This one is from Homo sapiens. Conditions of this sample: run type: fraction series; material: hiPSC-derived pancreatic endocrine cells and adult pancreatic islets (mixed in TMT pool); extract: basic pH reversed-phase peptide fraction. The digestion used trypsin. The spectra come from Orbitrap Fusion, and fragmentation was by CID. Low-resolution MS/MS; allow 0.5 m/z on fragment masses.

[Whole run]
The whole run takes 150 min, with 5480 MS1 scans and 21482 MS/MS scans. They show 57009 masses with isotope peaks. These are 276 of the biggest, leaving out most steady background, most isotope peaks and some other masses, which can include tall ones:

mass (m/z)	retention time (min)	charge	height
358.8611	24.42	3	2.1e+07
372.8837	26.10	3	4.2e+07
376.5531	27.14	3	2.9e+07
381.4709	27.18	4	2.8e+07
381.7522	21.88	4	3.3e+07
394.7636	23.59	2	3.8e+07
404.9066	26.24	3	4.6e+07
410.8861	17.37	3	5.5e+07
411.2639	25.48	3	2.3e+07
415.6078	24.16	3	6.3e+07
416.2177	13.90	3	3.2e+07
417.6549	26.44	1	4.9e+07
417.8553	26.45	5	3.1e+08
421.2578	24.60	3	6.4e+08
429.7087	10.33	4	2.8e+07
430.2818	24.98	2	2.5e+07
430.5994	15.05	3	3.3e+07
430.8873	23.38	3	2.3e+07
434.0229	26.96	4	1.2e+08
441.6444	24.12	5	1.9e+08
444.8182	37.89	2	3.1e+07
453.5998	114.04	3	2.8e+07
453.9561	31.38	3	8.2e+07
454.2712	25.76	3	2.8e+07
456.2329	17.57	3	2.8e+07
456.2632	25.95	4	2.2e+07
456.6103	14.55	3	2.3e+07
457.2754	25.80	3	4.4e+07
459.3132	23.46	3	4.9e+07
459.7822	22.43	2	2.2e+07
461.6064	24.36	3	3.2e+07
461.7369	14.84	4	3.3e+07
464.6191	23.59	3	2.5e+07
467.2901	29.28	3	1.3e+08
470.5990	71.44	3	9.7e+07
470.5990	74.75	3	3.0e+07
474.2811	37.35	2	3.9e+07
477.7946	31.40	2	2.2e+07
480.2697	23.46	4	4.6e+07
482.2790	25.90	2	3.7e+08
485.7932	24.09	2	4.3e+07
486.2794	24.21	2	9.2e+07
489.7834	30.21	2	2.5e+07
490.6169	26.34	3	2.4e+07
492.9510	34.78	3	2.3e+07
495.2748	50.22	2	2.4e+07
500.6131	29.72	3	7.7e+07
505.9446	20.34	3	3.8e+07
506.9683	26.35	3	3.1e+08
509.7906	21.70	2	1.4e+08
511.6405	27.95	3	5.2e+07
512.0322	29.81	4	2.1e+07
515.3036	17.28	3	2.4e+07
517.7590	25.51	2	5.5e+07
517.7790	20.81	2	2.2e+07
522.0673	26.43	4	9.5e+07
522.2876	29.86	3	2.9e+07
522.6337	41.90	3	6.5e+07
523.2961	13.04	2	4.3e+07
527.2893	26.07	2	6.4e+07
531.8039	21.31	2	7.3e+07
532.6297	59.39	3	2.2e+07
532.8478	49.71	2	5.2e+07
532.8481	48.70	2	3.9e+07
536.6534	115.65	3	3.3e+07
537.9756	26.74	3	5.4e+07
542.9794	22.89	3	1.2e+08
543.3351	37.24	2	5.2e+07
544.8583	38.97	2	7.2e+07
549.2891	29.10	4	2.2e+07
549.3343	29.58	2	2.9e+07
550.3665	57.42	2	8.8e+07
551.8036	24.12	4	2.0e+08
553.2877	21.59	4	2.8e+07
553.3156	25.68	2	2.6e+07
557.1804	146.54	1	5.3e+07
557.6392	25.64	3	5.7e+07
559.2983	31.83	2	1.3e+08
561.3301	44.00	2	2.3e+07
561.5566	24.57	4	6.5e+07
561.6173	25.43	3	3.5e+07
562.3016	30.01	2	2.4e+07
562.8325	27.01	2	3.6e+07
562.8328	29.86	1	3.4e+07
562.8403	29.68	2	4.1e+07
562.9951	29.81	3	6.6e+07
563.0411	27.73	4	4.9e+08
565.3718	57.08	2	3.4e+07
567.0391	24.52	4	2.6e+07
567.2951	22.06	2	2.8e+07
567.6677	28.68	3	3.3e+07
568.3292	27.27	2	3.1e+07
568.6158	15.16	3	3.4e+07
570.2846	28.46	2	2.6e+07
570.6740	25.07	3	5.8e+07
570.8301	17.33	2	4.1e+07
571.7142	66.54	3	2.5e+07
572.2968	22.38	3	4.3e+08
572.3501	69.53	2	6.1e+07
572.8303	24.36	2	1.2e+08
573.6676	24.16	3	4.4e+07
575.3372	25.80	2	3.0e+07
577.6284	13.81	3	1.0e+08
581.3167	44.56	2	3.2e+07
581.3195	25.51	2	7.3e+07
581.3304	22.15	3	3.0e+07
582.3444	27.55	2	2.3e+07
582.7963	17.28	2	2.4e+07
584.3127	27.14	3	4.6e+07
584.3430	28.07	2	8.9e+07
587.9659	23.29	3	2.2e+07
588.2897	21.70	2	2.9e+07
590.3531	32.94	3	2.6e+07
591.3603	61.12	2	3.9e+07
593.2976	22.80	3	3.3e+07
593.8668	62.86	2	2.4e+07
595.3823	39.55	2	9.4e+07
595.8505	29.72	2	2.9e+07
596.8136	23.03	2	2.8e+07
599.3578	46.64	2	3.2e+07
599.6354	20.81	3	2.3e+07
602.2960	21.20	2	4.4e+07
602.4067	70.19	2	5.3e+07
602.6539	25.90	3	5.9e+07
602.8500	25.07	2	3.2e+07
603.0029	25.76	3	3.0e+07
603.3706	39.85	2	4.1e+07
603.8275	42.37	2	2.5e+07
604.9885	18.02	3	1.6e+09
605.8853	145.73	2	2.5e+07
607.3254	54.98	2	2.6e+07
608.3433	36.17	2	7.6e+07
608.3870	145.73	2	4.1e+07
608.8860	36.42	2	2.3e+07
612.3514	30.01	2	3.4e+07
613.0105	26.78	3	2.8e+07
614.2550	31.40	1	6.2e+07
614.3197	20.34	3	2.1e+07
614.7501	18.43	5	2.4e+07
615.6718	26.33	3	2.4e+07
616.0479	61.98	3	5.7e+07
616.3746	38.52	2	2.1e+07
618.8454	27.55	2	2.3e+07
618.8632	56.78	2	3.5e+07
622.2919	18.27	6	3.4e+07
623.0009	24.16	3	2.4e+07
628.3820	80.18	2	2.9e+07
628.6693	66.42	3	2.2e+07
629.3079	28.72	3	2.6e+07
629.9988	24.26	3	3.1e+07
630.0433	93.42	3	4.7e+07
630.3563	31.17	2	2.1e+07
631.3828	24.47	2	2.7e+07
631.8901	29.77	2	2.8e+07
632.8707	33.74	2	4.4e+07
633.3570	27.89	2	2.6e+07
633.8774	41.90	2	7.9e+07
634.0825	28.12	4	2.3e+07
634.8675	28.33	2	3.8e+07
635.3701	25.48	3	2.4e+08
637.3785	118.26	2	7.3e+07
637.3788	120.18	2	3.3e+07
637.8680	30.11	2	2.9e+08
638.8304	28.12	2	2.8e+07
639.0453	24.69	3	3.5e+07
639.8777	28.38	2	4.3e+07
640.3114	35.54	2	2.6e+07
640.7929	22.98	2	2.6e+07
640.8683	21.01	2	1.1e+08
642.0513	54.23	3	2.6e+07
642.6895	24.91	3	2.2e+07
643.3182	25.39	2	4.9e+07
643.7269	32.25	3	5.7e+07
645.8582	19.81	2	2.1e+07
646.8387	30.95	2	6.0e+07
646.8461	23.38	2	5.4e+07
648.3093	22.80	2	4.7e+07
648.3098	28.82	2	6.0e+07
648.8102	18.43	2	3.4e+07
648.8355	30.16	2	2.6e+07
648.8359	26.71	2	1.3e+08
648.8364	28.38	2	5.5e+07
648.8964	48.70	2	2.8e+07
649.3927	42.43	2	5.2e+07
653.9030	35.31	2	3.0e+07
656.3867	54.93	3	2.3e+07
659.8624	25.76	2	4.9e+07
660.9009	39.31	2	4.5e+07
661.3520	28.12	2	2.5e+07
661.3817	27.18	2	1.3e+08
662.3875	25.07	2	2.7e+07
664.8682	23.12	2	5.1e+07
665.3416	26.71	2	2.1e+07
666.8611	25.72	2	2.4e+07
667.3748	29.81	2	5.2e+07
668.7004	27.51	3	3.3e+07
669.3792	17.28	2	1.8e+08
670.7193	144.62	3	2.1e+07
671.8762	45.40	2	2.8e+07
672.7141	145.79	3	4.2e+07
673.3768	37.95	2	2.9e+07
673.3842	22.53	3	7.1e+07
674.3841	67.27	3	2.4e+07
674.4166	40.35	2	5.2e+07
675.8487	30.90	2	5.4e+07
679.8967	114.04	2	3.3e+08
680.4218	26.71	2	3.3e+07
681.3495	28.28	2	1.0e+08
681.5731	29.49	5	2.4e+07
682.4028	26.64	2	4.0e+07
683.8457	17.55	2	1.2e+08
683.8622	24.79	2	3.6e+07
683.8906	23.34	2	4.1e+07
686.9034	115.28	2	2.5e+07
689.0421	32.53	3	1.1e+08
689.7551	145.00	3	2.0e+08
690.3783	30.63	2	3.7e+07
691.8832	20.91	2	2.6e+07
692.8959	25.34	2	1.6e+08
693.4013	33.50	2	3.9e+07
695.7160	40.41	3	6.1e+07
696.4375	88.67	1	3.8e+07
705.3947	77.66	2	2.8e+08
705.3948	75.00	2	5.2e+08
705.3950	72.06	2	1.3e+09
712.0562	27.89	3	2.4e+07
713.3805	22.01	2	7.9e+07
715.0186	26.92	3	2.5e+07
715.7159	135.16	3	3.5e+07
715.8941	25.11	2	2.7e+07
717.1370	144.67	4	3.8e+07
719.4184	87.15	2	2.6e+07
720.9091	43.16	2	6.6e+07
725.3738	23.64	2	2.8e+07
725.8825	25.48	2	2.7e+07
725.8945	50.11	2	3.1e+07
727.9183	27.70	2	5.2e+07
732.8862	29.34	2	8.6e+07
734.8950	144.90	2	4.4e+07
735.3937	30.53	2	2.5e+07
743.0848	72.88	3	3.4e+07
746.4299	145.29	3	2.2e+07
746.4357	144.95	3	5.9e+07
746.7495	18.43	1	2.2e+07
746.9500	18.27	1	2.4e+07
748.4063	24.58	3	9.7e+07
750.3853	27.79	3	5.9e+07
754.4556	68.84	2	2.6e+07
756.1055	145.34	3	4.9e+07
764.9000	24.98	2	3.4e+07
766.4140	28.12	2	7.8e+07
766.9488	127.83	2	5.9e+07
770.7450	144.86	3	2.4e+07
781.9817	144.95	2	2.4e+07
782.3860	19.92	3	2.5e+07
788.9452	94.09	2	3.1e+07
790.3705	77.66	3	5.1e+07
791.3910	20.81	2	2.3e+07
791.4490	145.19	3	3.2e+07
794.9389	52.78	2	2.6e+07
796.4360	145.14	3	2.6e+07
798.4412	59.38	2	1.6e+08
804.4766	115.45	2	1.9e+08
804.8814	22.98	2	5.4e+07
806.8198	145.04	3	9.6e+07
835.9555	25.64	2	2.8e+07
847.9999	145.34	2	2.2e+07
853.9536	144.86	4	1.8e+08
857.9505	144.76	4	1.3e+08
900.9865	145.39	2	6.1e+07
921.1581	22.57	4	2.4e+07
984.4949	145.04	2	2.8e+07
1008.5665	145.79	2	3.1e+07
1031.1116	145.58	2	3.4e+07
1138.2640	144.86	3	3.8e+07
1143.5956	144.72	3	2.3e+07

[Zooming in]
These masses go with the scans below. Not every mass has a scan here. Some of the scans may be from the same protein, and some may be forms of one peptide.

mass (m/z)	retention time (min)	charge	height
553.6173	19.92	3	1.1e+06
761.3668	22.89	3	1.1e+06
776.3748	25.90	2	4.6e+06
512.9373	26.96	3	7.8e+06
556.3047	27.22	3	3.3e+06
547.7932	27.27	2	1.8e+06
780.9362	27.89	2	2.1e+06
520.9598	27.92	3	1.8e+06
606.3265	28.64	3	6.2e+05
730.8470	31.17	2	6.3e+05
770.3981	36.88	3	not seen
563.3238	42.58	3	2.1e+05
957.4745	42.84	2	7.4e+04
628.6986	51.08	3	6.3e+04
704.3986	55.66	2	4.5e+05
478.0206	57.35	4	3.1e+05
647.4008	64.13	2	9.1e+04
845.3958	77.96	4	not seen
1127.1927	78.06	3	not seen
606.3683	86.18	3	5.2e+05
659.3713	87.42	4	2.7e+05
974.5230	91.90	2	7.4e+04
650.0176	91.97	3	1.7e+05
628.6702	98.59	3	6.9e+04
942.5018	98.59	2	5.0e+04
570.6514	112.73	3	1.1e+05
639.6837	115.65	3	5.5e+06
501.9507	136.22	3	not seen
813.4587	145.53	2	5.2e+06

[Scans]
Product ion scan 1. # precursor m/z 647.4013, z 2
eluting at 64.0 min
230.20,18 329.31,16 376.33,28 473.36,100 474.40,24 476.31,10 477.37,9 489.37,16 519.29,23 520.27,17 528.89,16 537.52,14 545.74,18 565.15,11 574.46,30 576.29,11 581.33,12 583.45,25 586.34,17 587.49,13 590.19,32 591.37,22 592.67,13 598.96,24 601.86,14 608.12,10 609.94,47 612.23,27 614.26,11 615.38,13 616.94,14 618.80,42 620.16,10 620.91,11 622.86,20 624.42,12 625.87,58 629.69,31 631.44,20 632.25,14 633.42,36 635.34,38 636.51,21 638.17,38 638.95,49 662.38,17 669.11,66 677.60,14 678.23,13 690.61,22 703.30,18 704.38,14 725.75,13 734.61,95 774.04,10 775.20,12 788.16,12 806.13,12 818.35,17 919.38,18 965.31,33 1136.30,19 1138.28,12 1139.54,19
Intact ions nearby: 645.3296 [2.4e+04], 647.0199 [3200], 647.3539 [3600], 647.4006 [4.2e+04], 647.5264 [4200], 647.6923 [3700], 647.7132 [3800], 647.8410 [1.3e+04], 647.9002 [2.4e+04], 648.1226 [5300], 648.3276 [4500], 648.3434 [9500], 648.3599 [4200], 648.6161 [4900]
Candidate sequences:
1) [TMT6plex]-VFNINTK[TMT6plex] (prob. 99%)
Fragment annotation:
* 329.31 = b1
* 376.33 = y1
* 476.31 = b2
* 590.19 = b3
* 638.17 = p-H2O^2
* 703.30 = b4
* 818.35 = y5
* 965.31 = y6

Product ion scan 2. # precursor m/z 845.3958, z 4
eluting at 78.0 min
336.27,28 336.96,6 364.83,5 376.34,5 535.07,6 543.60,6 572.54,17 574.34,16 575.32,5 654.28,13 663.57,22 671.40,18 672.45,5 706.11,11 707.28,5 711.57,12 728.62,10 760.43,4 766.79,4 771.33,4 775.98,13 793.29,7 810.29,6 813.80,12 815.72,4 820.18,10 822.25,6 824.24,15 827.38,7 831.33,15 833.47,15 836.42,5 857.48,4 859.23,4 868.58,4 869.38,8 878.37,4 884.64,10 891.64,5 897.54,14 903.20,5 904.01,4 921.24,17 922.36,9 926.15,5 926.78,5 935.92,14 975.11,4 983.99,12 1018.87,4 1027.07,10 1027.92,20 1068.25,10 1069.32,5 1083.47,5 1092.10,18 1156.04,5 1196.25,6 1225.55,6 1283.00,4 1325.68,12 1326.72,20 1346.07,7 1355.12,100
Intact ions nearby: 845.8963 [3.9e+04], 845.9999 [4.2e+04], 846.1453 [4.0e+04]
Candidate sequences:
1) [TMT6plex]-VVDYSQFQESDDADEDYGRDSGPPTK[TMT6plex] (prob. 99%)
Fragment annotation:
* 336.27 = y4^2
* 364.83 = y5^2
* 376.34 = y1
* 572.54 = y9^2
* 574.34 = y3
* 575.32 = y3 iso1
* 654.28 = y4-NH3 or y10^2
* 671.40 = y4
* 672.45 = y4 iso1
* 706.11 = b4
* 707.28 = b4 iso1
* 711.57 = y11^2
* 728.62 = y18^3 or y5
* 775.98 = y12^2
* 793.29 = b5
* 820.18 = y20^3
* 824.24 = y13-H2O^2
* 833.47 = y13^2
* 857.48 = b13^2
* 869.38 = y14^2
* 921.24 = b6
* 922.36 = b6 iso1
* 983.99 = y16^2
* 1027.92 = b16-H2O^2 or y17^2
* 1068.25 = b7
* 1069.32 = b7 iso1
* 1092.10 = y18^2
* 1156.04 = y19^2
* 1325.68 = b9

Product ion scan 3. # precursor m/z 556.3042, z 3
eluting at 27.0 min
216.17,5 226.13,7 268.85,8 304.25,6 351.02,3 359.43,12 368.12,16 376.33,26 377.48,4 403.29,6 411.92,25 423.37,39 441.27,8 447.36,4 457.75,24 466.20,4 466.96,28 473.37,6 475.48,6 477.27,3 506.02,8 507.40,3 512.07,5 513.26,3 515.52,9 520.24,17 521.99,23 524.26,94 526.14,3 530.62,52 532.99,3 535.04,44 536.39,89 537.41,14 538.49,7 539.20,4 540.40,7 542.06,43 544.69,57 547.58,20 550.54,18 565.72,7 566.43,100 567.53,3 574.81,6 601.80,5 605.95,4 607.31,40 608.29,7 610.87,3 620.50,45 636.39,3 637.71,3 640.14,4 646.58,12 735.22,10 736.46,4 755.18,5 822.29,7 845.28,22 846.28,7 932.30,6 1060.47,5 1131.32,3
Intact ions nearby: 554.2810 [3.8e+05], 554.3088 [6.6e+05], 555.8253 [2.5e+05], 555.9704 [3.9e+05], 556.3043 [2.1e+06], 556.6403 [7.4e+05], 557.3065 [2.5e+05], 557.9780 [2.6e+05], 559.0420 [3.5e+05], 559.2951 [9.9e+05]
Candidate sequences:
1) [TMT6plex]-VQYPQSQAC[Carbamidomethyl]K[TMT6plex] (prob. 99%)
Fragment annotation:
* 268.85 = y2^2
* 304.25 = y3^2
* 368.12 = y4^2
* 376.33 = y1
* 377.48 = y1 iso1
* 411.92 = y5^2
* 423.37 = b5^2
* 457.75 = b6-H2O^2
* 466.96 = b6^2 or y6-H2O^2
* 515.52 = y7-H2O^2
* 521.99 = b7-H2O^2
* 524.26 = y7^2
* 530.62 = b7^2
* 536.39 = y2
* 537.41 = y2 iso1
* 550.54 = p-H2O^3
* 566.43 = b8^2
* 605.95 = y8^2
* 607.31 = y3
* 608.29 = y3 iso1
* 620.50 = b3
* 646.58 = b9^2
* 735.22 = y4
* 845.28 = b5
* 846.28 = b5 iso1
* 1060.47 = b7

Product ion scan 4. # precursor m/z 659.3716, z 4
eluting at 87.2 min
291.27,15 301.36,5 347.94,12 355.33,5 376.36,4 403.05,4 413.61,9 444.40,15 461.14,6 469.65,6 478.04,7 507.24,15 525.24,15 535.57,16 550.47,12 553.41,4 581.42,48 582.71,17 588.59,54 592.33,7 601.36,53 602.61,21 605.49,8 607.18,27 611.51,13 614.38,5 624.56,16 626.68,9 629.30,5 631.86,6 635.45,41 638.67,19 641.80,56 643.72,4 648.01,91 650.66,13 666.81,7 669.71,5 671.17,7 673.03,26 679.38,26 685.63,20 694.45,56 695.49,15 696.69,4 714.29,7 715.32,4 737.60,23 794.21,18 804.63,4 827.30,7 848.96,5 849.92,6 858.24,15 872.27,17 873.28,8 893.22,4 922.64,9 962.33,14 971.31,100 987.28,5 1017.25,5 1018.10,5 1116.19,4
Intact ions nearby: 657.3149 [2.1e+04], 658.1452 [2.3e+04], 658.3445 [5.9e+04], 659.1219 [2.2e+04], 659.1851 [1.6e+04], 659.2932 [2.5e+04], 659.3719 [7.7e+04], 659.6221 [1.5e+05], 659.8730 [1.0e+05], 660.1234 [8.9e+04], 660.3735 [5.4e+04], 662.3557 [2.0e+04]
Candidate sequences:
1) [TMT6plex]-TIHLPEQLK[TMT6plex]EDGTLPTNNR (prob. 99%)
Fragment annotation:
* 291.27 = b3^2
* 301.36 = y5^2
* 347.94 = b4^2
* 403.05 = y3
* 444.40 = b2
* 507.24 = b9^3
* 553.41 = a3
* 581.42 = b3
* 588.59 = b11^3
* 601.36 = y5
* 648.01 = y15^3
* 685.63 = y16^3
* 694.45 = b4
* 695.49 = b4 iso1
* 714.29 = y6
* 715.32 = y6 iso1
* 737.60 = y11^2
* 794.21 = y12^2
* 858.24 = y13^2
* 872.27 = y8
* 873.28 = y8 iso1
* 922.64 = y14^2
* 971.31 = y15^2

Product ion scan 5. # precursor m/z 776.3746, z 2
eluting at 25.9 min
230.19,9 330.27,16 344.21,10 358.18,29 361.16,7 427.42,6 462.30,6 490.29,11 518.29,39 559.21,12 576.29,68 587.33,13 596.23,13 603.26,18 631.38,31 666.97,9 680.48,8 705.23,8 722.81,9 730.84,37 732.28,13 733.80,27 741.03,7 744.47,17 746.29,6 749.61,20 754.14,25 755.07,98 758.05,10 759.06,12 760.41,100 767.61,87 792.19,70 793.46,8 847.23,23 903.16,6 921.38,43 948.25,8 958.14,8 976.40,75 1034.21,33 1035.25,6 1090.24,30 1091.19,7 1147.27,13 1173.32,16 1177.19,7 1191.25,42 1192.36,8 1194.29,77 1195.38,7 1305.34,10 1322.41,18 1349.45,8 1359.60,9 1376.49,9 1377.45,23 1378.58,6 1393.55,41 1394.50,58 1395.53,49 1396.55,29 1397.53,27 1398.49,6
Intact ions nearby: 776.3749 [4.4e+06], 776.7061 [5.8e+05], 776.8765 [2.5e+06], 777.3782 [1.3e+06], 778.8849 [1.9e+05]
Candidate sequences:
1) [TMT6plex]-QC[Carbamidomethyl]IESENTWR (prob. 99%)
Fragment annotation:
* 330.27 = a1
* 344.21 = y5-H2O^2 or y2-NH3
* 358.18 = b1
* 361.16 = y2
* 462.30 = y3
* 490.29 = a2
* 518.29 = b2
* 559.21 = y4-NH3
* 576.29 = y4
* 603.26 = a3
* 631.38 = b3
* 705.23 = y5
* 732.28 = a4
* 760.41 = b4
* 767.61 = p-H2O^2
* 792.19 = y6
* 847.23 = b5
* 903.16 = y7-H2O
* 921.38 = y7
* 948.25 = a6
* 976.40 = b6
* 1034.21 = y8
* 1035.25 = y8 iso1
* 1090.24 = b7
* 1091.19 = b7 iso1
* 1173.32 = b8-H2O
* 1177.19 = y9-NH3
* 1191.25 = b8
* 1192.36 = b8 iso1
* 1194.29 = y9
* 1195.38 = y9 iso1
* 1359.60 = b9-H2O
* 1377.45 = b9
* 1378.58 = b9 iso1

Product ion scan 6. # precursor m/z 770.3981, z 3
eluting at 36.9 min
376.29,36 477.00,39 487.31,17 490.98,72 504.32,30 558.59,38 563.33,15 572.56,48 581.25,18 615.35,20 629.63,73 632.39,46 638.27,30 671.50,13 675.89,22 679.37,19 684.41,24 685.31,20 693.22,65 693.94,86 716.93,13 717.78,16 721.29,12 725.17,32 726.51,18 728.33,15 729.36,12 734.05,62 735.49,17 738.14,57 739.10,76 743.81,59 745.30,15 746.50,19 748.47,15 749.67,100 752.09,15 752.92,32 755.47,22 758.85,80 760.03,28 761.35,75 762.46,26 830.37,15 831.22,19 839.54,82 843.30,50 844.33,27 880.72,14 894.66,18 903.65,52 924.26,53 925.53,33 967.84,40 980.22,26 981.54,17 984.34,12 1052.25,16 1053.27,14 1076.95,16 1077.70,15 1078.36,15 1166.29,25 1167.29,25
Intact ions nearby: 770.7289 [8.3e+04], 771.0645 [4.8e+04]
Candidate sequences:
1) [TMT6plex]-LTHFDHYNQYEQQK[TMT6plex] (prob. 99%)
Fragment annotation:
* 376.29 = y1
* 487.31 = y2-NH3
* 490.98 = b6^2
* 504.32 = y2
* 563.33 = b3-H2O or b7-H2O^2
* 572.56 = b7^2
* 581.25 = b3
* 615.35 = y3-NH3
* 629.63 = b8^2
* 632.39 = y3
* 684.41 = b9-H2O^2
* 693.22 = b9^2
* 728.33 = b4
* 734.05 = y9^2
* 761.35 = y4
* 762.46 = y4 iso1
* 830.37 = b11-H2O^2
* 839.54 = b11^2
* 843.30 = b5
* 844.33 = b5 iso1
* 903.65 = b12^2
* 924.26 = y5
* 967.84 = b13^2
* 984.34 = y13^2

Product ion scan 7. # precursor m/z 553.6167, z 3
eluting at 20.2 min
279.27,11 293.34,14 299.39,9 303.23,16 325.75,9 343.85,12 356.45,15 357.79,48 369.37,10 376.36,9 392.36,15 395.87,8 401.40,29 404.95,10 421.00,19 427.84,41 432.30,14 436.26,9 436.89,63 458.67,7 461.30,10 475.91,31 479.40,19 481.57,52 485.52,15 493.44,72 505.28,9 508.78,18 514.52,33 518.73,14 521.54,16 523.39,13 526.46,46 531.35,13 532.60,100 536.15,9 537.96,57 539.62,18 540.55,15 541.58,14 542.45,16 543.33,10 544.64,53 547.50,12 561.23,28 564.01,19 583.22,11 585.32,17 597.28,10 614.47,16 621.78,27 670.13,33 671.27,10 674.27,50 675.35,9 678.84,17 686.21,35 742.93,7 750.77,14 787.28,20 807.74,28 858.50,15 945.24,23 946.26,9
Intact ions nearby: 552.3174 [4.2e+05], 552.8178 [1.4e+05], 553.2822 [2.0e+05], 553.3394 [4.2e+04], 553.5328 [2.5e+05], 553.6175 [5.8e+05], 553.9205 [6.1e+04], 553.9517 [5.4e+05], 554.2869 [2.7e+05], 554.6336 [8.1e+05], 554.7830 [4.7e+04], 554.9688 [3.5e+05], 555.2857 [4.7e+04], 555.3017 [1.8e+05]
Candidate sequences:
1) [TMT6plex]-AM[Oxidation]HESALLEEQR (prob. 99%)
Fragment annotation:
* 293.34 = b3^2
* 303.23 = y2
* 357.79 = b4^2
* 427.84 = b6-H2O^2
* 432.30 = y3
* 436.89 = b6^2
* 493.44 = b7^2
* 537.96 = y9^2
* 561.23 = y4
* 585.32 = b3
* 614.47 = b9^2
* 674.27 = y5
* 675.35 = y5 iso1
* 678.84 = b10^2
* 742.93 = b11^2
* 787.28 = y6
* 858.50 = y7

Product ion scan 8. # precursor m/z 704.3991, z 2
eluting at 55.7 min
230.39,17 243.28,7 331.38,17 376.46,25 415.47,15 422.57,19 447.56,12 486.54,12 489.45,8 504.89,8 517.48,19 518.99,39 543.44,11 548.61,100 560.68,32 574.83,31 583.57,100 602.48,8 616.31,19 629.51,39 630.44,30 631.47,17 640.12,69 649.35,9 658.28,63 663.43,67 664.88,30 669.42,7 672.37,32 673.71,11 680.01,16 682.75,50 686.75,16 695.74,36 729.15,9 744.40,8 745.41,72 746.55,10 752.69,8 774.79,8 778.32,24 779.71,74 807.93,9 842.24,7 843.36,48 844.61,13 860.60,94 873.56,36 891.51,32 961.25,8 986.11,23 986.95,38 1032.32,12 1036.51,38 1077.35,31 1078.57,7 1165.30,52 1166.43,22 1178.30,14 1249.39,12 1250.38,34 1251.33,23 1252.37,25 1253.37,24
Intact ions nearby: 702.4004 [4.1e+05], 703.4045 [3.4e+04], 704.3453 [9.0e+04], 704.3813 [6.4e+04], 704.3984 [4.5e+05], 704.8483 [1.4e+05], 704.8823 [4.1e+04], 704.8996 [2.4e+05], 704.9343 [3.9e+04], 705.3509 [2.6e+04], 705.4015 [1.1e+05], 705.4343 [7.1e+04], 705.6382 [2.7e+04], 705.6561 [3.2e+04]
Candidate sequences:
1) [TMT6plex]-TWLDDTAK[TMT6plex] (prob. 99%)
Fragment annotation:
* 331.38 = b1
* 376.46 = y1
* 489.45 = a2
* 517.48 = b2
* 602.48 = a3
* 630.44 = b3
* 663.43 = y4
* 695.74 = p-H2O^2
* 745.41 = b4
* 746.55 = b4 iso1
* 778.32 = y5
* 860.60 = b5
* 891.51 = y6

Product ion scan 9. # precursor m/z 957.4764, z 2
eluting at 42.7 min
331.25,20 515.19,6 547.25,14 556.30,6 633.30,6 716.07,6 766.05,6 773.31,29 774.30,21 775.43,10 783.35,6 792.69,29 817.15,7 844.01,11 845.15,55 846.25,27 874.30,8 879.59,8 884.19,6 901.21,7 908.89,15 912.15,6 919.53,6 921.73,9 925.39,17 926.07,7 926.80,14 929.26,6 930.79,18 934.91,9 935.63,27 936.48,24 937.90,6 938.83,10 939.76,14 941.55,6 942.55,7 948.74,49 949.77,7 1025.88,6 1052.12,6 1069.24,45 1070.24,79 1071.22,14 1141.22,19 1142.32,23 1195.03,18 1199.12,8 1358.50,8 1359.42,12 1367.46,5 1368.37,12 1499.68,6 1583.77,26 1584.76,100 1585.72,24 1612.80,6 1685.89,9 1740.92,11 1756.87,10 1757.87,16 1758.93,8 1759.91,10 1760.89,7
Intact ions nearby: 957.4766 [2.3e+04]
Candidate sequences:
1) [TMT6plex]-TPQC[Carbamidomethyl]EPQAPEMLQR (prob. 99%)
Fragment annotation:
* 331.25 = b1
* 547.25 = y4
* 556.30 = b3
* 716.07 = b4
* 773.31 = y6
* 783.35 = y13-H2O^2
* 792.69 = y13^2
* 817.15 = a5
* 845.15 = b5
* 846.25 = b5 iso1
* 925.39 = b6-NH3
* 942.55 = b6
* 948.74 = p-H2O^2
* 1069.24 = y9
* 1070.24 = b7
* 1071.22 = b7 iso1
* 1141.22 = b8
* 1358.50 = y11
* 1367.46 = b10
* 1583.77 = y13

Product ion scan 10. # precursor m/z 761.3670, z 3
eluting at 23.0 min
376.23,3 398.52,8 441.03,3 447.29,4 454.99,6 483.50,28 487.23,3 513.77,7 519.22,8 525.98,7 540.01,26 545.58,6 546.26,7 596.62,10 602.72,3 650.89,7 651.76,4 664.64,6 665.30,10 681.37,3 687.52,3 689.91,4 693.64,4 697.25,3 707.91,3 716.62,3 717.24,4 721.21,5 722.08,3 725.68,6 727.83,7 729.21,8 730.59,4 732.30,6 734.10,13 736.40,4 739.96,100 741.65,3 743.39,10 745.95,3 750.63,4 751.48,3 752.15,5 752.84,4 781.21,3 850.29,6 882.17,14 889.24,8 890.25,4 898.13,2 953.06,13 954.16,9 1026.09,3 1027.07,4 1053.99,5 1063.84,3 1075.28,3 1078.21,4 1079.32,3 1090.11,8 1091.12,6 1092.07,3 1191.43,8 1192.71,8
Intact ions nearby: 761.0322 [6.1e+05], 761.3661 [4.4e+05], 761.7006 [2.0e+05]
Candidate sequences:
1) [TMT6plex]-QEGHNLGLLHGDM[Oxidation]DQSER as its M+1 isotope (prob. 98%)
Fragment annotation:
* 483.50 = b7^2
* 540.01 = b8^2
* 545.58 = y9^2
* 596.62 = b9^2
* 665.30 = b10^2
* 743.39 = y13^2
* 781.21 = y6
* 882.17 = b14^2
* 889.24 = y16-NH3^2 or y16-H2O^2
* 953.06 = y8
* 954.16 = y8 iso1
* 1090.11 = y9
* 1091.12 = y9 iso1
* 1191.43 = b9

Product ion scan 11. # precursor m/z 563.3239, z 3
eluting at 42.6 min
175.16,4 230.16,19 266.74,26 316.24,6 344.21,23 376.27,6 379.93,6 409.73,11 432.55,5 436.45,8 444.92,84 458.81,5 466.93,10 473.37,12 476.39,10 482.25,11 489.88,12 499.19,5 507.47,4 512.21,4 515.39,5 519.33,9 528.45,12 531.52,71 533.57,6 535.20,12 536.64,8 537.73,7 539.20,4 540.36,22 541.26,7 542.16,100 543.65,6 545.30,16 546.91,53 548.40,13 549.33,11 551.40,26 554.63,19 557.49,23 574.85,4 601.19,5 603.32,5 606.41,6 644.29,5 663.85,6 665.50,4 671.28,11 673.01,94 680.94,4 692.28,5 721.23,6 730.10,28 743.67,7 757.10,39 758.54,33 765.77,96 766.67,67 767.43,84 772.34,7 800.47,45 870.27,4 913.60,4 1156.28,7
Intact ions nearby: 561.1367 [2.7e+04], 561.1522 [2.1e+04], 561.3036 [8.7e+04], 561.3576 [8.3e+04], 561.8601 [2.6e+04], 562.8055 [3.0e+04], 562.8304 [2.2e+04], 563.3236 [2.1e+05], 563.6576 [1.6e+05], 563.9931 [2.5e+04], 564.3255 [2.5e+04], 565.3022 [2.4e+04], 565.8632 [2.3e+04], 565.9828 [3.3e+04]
Candidate sequences:
1) [TMT6plex]-NPVMELNEK[TMT6plex]R (prob. 99%)
Fragment annotation:
* 175.16 = y1
* 266.74 = y2^2
* 316.24 = a1
* 344.21 = b1
* 444.92 = y5^2
* 515.39 = y2-NH3
* 540.36 = b3
* 541.26 = b3 iso1
* 557.49 = p-H2O^3
* 574.85 = y7^2
* 671.28 = b4
* 673.01 = y9^2
* 757.10 = b9^2
* 800.47 = b5
* 913.60 = b6

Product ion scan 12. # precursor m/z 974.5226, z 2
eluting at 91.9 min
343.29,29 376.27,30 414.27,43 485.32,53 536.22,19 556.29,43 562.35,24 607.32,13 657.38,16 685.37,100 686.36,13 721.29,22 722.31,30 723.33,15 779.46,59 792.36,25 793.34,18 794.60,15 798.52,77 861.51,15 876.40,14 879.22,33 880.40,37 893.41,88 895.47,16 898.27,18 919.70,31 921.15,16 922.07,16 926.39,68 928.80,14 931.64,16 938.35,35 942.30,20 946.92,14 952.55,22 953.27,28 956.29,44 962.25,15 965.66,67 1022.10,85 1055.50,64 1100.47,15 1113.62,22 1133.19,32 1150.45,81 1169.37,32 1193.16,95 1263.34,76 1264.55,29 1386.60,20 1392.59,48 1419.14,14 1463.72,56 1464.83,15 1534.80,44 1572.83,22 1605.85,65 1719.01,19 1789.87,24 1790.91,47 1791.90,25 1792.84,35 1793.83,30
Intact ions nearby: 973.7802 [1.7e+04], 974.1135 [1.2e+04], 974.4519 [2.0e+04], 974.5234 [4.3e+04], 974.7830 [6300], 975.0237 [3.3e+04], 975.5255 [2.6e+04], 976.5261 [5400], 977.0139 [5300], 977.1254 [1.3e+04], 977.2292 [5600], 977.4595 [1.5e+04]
Candidate sequences:
1) [TMT6plex]-LAAAELQENGC[Carbamidomethyl]WK[TMT6plex] (prob. 99%)
Fragment annotation:
* 343.29 = b1
* 376.27 = y1
* 414.27 = b2
* 485.32 = b3
* 556.29 = b4
* 562.35 = y2
* 657.38 = a5
* 685.37 = b5
* 686.36 = b5 iso1
* 722.31 = y3
* 723.33 = y3 iso1
* 779.46 = y4
* 794.60 = y12-H2O^2
* 798.52 = b6
* 876.40 = y5-NH3
* 893.41 = y5
* 926.39 = b7
* 965.66 = p-H2O^2
* 1055.50 = b8
* 1150.45 = y7
* 1169.37 = b9
* 1263.34 = y8
* 1386.60 = b11
* 1392.59 = y9
* 1463.72 = y10
* 1464.83 = y10 iso1
* 1534.80 = y11
* 1572.83 = b12
* 1605.85 = y12

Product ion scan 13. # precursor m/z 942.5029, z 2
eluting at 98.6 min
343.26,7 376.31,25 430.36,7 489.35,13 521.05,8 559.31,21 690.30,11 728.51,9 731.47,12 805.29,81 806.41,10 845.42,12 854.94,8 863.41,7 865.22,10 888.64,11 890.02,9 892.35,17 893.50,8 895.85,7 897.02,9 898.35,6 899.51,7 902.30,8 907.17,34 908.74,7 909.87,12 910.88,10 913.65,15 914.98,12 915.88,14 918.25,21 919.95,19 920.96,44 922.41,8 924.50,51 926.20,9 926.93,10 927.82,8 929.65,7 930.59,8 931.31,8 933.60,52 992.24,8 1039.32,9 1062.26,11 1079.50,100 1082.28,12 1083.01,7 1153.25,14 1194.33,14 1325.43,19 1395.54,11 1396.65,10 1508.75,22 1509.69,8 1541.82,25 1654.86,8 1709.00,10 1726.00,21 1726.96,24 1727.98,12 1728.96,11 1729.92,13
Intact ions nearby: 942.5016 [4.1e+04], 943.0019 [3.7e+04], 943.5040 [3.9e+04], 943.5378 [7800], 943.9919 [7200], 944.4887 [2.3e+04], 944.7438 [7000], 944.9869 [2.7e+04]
Candidate sequences:
1) [TMT6plex]-LSEMDSFNNQLK[TMT6plex] (prob. 99%)
Fragment annotation:
* 343.26 = b1
* 376.31 = y1
* 430.36 = b2
* 489.35 = y2
* 559.31 = b3
* 690.30 = b4
* 731.47 = y4
* 805.29 = b5
* 806.41 = b5 iso1
* 845.42 = y5
* 892.35 = b6
* 893.50 = b6 iso1
* 933.60 = p-H2O^2
* 1039.32 = b7
* 1079.50 = y7
* 1153.25 = b8
* 1194.33 = y8
* 1325.43 = y9
* 1395.54 = b10
* 1396.65 = b10 iso1
* 1508.75 = b11
* 1509.69 = b11 iso1
* 1541.82 = y11

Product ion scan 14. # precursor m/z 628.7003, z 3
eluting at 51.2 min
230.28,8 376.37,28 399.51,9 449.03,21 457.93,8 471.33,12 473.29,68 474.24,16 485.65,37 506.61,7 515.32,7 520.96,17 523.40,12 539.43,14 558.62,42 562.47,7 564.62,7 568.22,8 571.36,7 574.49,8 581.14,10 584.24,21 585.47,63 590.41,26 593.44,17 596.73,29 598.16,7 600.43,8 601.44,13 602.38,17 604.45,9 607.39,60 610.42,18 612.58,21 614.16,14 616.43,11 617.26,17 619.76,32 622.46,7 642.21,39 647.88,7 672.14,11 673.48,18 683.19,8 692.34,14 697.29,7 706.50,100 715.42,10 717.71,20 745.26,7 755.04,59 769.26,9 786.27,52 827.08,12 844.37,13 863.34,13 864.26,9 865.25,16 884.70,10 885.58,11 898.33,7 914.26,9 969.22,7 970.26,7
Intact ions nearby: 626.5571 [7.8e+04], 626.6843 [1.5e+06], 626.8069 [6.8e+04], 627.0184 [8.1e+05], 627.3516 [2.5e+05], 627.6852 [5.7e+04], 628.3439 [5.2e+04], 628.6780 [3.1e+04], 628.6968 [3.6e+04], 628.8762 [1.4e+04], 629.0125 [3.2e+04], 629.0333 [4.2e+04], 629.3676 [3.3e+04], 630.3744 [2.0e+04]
Candidate sequences:
1) [TMT6plex]-ERETVPVELEPK[TMT6plex] (prob. 99%)
Fragment annotation:
* 376.37 = y1
* 471.33 = b6^2
* 473.29 = y2
* 474.24 = y2 iso1
* 515.32 = b2
* 520.96 = b7^2 or y7^2
* 585.47 = b8^2
* 602.38 = y3
* 616.43 = a3
* 642.21 = b9^2
* 706.50 = b10^2
* 715.42 = y4
* 745.26 = b4
* 755.04 = b11^2
* 844.37 = y5 or b5

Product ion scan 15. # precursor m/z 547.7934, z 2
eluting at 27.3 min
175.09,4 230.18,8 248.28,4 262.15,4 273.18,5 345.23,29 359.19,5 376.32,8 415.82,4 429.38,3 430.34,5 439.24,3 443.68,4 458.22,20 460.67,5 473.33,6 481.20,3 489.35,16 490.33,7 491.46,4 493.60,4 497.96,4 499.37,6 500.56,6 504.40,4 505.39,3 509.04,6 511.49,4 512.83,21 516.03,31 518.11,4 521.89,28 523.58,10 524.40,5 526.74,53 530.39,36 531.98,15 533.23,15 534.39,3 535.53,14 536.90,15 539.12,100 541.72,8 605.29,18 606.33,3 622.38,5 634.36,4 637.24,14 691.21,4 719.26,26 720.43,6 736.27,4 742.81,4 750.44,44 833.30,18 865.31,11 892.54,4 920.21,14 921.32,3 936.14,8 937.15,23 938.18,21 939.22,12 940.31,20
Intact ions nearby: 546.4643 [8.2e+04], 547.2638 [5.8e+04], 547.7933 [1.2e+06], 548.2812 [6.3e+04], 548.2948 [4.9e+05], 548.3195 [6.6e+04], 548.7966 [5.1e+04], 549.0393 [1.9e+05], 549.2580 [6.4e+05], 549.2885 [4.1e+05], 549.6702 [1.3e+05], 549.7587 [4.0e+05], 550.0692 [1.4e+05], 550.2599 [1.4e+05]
Candidate sequences:
1) [TMT6plex]-DLFNNSR (prob. 99%)
Fragment annotation:
* 175.09 = y1
* 262.15 = y2
* 345.23 = b1
* 359.19 = y3-NH3
* 430.34 = a2
* 458.22 = b2
* 539.12 = p-H2O^2
* 605.29 = b3
* 606.33 = b3 iso1
* 637.24 = y5
* 719.26 = b4
* 720.43 = b4 iso1
* 750.44 = y6
* 833.30 = b5
* 920.21 = b6
* 921.32 = b6 iso1

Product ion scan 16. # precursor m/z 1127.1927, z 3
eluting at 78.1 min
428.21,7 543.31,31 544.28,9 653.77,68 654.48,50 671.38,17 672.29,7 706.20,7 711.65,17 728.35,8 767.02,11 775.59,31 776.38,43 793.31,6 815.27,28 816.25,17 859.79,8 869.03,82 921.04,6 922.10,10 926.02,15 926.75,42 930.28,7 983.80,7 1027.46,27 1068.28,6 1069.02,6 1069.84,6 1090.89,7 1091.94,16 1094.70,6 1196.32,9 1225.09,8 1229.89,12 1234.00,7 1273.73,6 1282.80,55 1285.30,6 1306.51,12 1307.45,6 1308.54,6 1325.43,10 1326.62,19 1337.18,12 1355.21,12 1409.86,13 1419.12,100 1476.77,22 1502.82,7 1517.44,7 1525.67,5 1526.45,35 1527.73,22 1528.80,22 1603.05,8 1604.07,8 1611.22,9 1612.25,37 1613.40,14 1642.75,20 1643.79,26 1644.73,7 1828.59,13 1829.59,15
Candidate sequences:
1) [TMT6plex]-VVDYSQFQESDDADEDYGRDSGPPTK[TMT6plex] as its M+1 isotope (prob. 80%)
2) [TMT6plex]-VVDYSQFQ[Deamidated]ESDDADEDYGRDSGPPTK[TMT6plex] (prob. 5%)
Fragment annotation, assuming the first:
* 428.21 = b2
* 543.31 = b3
* 544.28 = b3 iso1
* 653.77 = y10^2
* 671.38 = y4
* 672.29 = y4 iso1
* 711.65 = y11^2
* 776.38 = y12^2 or b5-NH3
* 793.31 = b5
* 869.03 = y14^2
* 926.75 = y15^2
* 1027.46 = y17^2
* 1091.94 = y18^2
* 1225.09 = b19^2
* 1229.89 = y20^2
* 1273.73 = b20-H2O^2
* 1282.80 = b20^2
* 1337.18 = y22^2
* 1419.12 = y23^2
* 1525.67 = y25^2
* 1527.73 = b11
* 1528.80 = b11 iso1
* 1642.75 = b12

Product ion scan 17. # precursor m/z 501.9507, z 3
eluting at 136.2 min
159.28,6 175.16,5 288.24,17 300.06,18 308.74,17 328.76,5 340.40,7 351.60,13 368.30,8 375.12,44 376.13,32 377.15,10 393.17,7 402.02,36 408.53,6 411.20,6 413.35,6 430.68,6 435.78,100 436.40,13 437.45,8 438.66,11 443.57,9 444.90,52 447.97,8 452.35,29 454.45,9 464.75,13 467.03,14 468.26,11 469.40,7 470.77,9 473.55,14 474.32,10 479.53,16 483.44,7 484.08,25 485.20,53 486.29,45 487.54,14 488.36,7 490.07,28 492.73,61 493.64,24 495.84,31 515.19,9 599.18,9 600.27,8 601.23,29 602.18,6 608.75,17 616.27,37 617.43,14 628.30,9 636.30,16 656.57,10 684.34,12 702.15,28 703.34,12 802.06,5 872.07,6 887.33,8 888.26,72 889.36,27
Candidate sequences:
1) [TMT6plex]-EELTWLQSLR (prob. 99%)
Fragment annotation:
* 175.16 = y1
* 288.24 = y2
* 308.74 = y5^2
* 375.12 = y3
* 402.02 = y6^2
* 435.78 = b5-H2O^2
* 444.90 = b5^2
* 452.35 = y7^2
* 495.84 = p-H2O^3
* 601.23 = b3
* 602.18 = b3 iso1
* 608.75 = b8^2
* 616.27 = y5
* 617.43 = y5 iso1
* 684.34 = b4-H2O
* 702.15 = b4
* 703.34 = b4 iso1
* 888.26 = b5
* 889.36 = b5 iso1

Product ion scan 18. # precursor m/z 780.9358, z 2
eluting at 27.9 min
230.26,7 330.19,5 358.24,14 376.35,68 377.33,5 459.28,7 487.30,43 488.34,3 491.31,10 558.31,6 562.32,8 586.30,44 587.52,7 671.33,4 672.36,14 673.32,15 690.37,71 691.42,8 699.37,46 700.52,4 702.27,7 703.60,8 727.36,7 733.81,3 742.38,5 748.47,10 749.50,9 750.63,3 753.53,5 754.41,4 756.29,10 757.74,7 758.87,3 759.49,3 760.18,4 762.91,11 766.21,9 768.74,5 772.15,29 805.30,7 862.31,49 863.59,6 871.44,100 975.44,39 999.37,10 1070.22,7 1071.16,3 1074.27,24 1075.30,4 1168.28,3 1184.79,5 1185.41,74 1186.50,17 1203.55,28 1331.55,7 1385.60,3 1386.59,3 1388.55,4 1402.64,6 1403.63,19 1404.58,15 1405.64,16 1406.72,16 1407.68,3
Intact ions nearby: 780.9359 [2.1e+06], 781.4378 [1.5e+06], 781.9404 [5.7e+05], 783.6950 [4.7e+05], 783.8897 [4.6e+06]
Candidate sequences:
1) [TMT6plex]-QEVIGDQADK[TMT6plex] (prob. 99%)
Fragment annotation:
* 330.19 = a1
* 358.24 = b1
* 376.35 = y1
* 377.33 = y1 iso1
* 459.28 = a2
* 487.30 = b2
* 491.31 = y2
* 558.31 = a3
* 562.32 = y3
* 586.30 = b3
* 671.33 = a4
* 672.36 = y4-H2O
* 673.32 = y4-NH3
* 690.37 = y4
* 691.42 = y4 iso1
* 699.37 = b4
* 700.52 = b4 iso1
* 756.29 = b5
* 772.15 = p-H2O^2
* 805.30 = y5
* 862.31 = y6
* 871.44 = b6
* 975.44 = y7
* 999.37 = b7
* 1074.27 = y8
* 1075.30 = y8 iso1
* 1185.41 = b9
* 1186.50 = b9 iso1
* 1203.55 = y9

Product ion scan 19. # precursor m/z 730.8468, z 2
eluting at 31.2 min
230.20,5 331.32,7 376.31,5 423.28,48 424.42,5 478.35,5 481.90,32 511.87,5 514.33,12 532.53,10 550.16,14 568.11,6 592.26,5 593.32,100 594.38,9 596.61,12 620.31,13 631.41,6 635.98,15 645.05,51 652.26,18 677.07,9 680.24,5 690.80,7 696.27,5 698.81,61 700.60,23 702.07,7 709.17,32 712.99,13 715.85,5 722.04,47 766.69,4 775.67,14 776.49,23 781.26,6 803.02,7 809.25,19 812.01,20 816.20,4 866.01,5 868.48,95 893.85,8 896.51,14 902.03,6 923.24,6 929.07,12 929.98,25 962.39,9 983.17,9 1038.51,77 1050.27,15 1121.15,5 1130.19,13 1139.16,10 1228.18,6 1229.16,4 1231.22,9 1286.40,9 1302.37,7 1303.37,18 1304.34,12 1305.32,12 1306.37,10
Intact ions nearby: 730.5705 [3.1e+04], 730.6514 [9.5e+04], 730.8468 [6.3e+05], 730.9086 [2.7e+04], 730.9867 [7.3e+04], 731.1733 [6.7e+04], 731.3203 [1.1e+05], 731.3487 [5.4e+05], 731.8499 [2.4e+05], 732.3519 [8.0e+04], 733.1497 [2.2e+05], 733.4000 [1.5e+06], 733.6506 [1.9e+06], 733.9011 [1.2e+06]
Candidate sequences:
1) [TMT6plex]-TFDSENDTFR (prob. 99%)
Fragment annotation:
* 331.32 = b1
* 423.28 = y3
* 424.42 = y3 iso1
* 478.35 = b2
* 593.32 = b3
* 594.38 = b3 iso1
* 652.26 = y5
* 680.24 = b4
* 722.04 = p-H2O^2
* 781.26 = y6
* 809.25 = b5
* 868.48 = y7
* 1038.51 = b7

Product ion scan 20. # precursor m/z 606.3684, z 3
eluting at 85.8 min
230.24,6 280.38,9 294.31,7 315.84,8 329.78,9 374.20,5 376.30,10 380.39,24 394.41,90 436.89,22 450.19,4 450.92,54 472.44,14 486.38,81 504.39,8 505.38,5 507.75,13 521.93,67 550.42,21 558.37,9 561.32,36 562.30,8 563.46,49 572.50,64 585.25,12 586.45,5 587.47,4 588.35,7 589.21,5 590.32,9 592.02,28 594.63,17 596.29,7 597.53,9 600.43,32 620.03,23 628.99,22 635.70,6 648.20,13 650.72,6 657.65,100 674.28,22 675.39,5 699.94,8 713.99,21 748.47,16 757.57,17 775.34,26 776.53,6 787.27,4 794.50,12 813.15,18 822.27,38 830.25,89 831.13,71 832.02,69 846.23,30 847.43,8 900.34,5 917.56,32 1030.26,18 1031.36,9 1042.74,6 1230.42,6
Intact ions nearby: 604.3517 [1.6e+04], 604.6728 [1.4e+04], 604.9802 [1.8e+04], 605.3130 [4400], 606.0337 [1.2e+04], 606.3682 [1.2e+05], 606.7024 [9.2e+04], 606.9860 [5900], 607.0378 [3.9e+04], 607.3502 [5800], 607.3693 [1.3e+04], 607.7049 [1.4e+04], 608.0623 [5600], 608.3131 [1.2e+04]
Candidate sequences:
1) [TMT6plex]-K[TMT6plex]AELAATLGLSER (prob. 99%)
Fragment annotation:
* 294.31 = b1^2
* 329.78 = b2^2
* 374.20 = y3-NH3
* 394.41 = b3^2
* 450.19 = y9-H2O^2
* 450.92 = b4^2
* 486.38 = b5^2
* 504.39 = y4
* 521.93 = b6^2
* 561.32 = y5
* 562.30 = y5 iso1
* 563.46 = b7-H2O^2
* 572.50 = b7^2
* 600.43 = p-H2O^3
* 620.03 = b8-H2O^2
* 628.99 = b8^2
* 657.65 = b9^2
* 674.28 = y6
* 675.39 = y6 iso1
* 713.99 = b10^2
* 748.47 = b11-H2O^2
* 757.57 = b11^2
* 775.34 = y7
* 776.53 = y7 iso1
* 787.27 = b3
* 813.15 = b12-H2O^2
* 822.27 = b12^2
* 846.23 = y8
* 917.56 = y9
* 1042.74 = b6
* 1230.42 = y12

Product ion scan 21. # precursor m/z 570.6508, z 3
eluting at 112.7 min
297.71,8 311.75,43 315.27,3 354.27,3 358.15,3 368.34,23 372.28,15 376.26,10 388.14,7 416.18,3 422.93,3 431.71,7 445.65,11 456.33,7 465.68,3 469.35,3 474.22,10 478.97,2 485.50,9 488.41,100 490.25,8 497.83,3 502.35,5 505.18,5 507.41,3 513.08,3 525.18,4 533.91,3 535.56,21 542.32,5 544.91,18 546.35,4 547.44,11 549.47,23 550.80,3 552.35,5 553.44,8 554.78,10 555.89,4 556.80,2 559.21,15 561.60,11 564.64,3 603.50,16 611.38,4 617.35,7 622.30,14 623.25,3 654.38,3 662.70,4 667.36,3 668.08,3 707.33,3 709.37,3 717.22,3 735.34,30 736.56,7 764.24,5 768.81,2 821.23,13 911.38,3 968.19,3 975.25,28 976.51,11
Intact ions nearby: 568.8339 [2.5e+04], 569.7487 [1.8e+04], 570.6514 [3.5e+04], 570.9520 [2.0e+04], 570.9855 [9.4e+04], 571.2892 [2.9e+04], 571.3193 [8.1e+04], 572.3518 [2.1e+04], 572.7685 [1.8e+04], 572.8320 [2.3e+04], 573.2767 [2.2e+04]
Candidate sequences:
1) [TMT6plex]-SAPHLPGLM[Oxidation]C[Carbamidomethyl]LLR (prob. 98%)
Fragment annotation:
* 311.75 = b4^2
* 368.34 = b5^2
* 388.14 = b2
* 445.65 = b7^2
* 488.41 = y8^2
* 544.91 = y9^2
* 622.30 = b4
* 623.25 = b4 iso1
* 735.34 = b5
* 821.23 = y6
* 975.25 = y8

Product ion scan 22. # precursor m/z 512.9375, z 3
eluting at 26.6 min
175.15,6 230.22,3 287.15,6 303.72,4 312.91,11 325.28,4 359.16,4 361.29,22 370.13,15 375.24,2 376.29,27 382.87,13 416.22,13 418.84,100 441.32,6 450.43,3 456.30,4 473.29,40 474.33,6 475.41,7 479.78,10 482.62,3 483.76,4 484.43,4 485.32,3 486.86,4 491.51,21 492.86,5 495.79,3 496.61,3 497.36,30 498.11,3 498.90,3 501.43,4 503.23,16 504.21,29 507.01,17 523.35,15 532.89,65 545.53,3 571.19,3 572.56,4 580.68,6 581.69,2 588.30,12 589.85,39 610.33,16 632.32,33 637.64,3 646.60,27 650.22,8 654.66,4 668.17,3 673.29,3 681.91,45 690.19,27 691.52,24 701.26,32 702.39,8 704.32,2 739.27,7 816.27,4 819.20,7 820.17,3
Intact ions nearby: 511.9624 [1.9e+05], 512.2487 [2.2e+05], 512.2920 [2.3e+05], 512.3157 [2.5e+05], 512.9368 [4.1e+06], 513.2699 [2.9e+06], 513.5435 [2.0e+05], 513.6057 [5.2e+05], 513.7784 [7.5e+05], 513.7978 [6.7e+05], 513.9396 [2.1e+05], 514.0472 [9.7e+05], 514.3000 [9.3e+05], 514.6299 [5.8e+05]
Candidate sequences:
1) [TMT6plex]-YGRDDIDNIAR (prob. 99%)
Fragment annotation:
* 175.15 = y1
* 359.16 = y3
* 361.29 = b4^2
* 418.84 = b5^2
* 473.29 = y4
* 474.33 = y4 iso1
* 475.41 = b6^2
* 507.01 = p-H2O^3
* 532.89 = b7^2
* 588.30 = y5
* 589.85 = b8^2
* 646.60 = b9^2
* 681.91 = b10^2
* 701.26 = y6
* 702.39 = y6 iso1
* 704.32 = b4-NH3
* 816.27 = y7

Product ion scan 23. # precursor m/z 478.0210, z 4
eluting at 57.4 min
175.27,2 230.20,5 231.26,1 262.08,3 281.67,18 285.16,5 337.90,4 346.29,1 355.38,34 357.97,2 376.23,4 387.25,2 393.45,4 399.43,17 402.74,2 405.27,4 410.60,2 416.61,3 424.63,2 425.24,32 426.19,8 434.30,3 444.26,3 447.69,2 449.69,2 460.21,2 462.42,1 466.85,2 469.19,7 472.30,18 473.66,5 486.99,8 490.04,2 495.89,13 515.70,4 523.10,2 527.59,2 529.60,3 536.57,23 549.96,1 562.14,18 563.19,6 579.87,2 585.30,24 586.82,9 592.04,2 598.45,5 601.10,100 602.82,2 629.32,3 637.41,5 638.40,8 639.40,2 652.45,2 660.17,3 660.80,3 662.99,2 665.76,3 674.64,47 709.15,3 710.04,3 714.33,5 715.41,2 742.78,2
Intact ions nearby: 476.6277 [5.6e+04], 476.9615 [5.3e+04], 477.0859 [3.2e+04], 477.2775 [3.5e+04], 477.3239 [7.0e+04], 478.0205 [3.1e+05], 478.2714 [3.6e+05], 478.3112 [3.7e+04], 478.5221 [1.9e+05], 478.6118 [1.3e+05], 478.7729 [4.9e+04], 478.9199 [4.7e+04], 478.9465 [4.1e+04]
Candidate sequences:
1) [TMT6plex]-LELEK[TMT6plex]EFHYSR (prob. 99%)
Fragment annotation:
* 262.08 = y2
* 281.67 = y4^2
* 355.38 = y5^2
* 399.43 = y7^3
* 425.24 = y3
* 426.19 = y3 iso1
* 444.26 = a2
* 472.30 = b2
* 495.89 = b8^3
* 536.57 = b5^2
* 562.14 = y4
* 563.19 = y4 iso1
* 585.30 = b3
* 598.45 = y7^2
* 601.10 = b6^2
* 674.64 = b7^2
* 709.15 = y5
* 714.33 = b4
* 715.41 = b4 iso1

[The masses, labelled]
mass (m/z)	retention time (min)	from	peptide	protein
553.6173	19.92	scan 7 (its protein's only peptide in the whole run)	[TMT6plex]-AM[Oxidation]HESALLEEQR	NCOR1 (rests on one peptide)
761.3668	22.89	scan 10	[TMT6plex]-QEGHNLGLLHGDM[Oxidation]DQSER as its M+1 isotope	DDX42
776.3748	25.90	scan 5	[TMT6plex]-QC[Carbamidomethyl]IESENTWR	HECTD1
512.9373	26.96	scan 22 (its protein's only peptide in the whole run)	[TMT6plex]-YGRDDIDNIAR	SMARCA1 (rests on one peptide)
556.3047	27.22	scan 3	[TMT6plex]-VQYPQSQAC[Carbamidomethyl]K[TMT6plex]	DYNC1H1
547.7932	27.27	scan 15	[TMT6plex]-DLFNNSR	NACC1
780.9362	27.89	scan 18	[TMT6plex]-QEVIGDQADK[TMT6plex]	CHD7
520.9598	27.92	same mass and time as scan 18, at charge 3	[TMT6plex]-QEVIGDQADK[TMT6plex]	CHD7
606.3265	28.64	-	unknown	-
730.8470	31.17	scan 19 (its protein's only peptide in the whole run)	[TMT6plex]-TFDSENDTFR	KDELR3 (rests on one peptide)
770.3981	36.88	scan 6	[TMT6plex]-LTHFDHYNQYEQQK[TMT6plex]	CHD7
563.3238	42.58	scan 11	[TMT6plex]-NPVMELNEK[TMT6plex]R	ILF3 (or a close relative)
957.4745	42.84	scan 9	[TMT6plex]-TPQC[Carbamidomethyl]EPQAPEMLQR	NFKB2 (or a close relative)
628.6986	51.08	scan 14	[TMT6plex]-ERETVPVELEPK[TMT6plex]	OTUD4
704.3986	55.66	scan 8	[TMT6plex]-TWLDDTAK[TMT6plex]	DYNC1H1
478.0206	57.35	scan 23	[TMT6plex]-LELEK[TMT6plex]EFHYSR	CDX2 (or a close relative)
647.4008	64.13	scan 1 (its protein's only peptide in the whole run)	[TMT6plex]-VFNINTK[TMT6plex]	N4BP2 (rests on one peptide)
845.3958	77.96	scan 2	[TMT6plex]-VVDYSQFQESDDADEDYGRDSGPPTK[TMT6plex]	NUCKS1
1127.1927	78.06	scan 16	[TMT6plex]-VVDYSQFQESDDADEDYGRDSGPPTK[TMT6plex] as its M+1 isotope (modification uncertain)	NUCKS1
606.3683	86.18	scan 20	[TMT6plex]-K[TMT6plex]AELAATLGLSER	CDX2
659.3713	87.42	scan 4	[TMT6plex]-TIHLPEQLK[TMT6plex]EDGTLPTNNR	TEX10
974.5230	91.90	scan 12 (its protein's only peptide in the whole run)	[TMT6plex]-LAAAELQENGC[Carbamidomethyl]WK[TMT6plex]	PGM2L1 (rests on one peptide)
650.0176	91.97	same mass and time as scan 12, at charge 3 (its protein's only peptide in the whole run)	[TMT6plex]-LAAAELQENGC[Carbamidomethyl]WK[TMT6plex]	PGM2L1 (rests on one peptide)
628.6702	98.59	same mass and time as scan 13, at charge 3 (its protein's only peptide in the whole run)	[TMT6plex]-LSEMDSFNNQLK[TMT6plex]	ITSN2 (rests on one peptide)
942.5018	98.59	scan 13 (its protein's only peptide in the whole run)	[TMT6plex]-LSEMDSFNNQLK[TMT6plex]	ITSN2 (rests on one peptide)
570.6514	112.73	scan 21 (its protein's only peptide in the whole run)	[TMT6plex]-SAPHLPGLM[Oxidation]C[Carbamidomethyl]LLR	PELP1 (rests on one peptide)
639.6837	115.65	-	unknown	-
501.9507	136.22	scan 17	[TMT6plex]-EELTWLQSLR	TEX10
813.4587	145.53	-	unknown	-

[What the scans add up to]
- Scans 3 and 8: 2 peptides of Cytoplasmic dynein 1 heavy chain 1 (DYNC1H1, Q14204). These scans cover residues 625-634 and 4221-4228 of its 4646 residues.
- Scans 4 and 17: 2 peptides of Testis-expressed protein 10 (TEX10, Q9NXF1). These scans cover residues 37-55 and 694-703 of its 929 residues.
- Scans 6 and 18: 2 peptides of Chromodomain-helicase-DNA-binding protein 7 (CHD7, Q9P2D1). These scans cover residues 66-79 and 1750-1759 of its 2997 residues.
- Scans 20 and 23: 2 peptides of Homeobox protein CDX-2 (CDX2, Q99626). These scans cover residues 199-209 and 216-228 of its 313 residues. 1 of the peptides could also come from a close relative.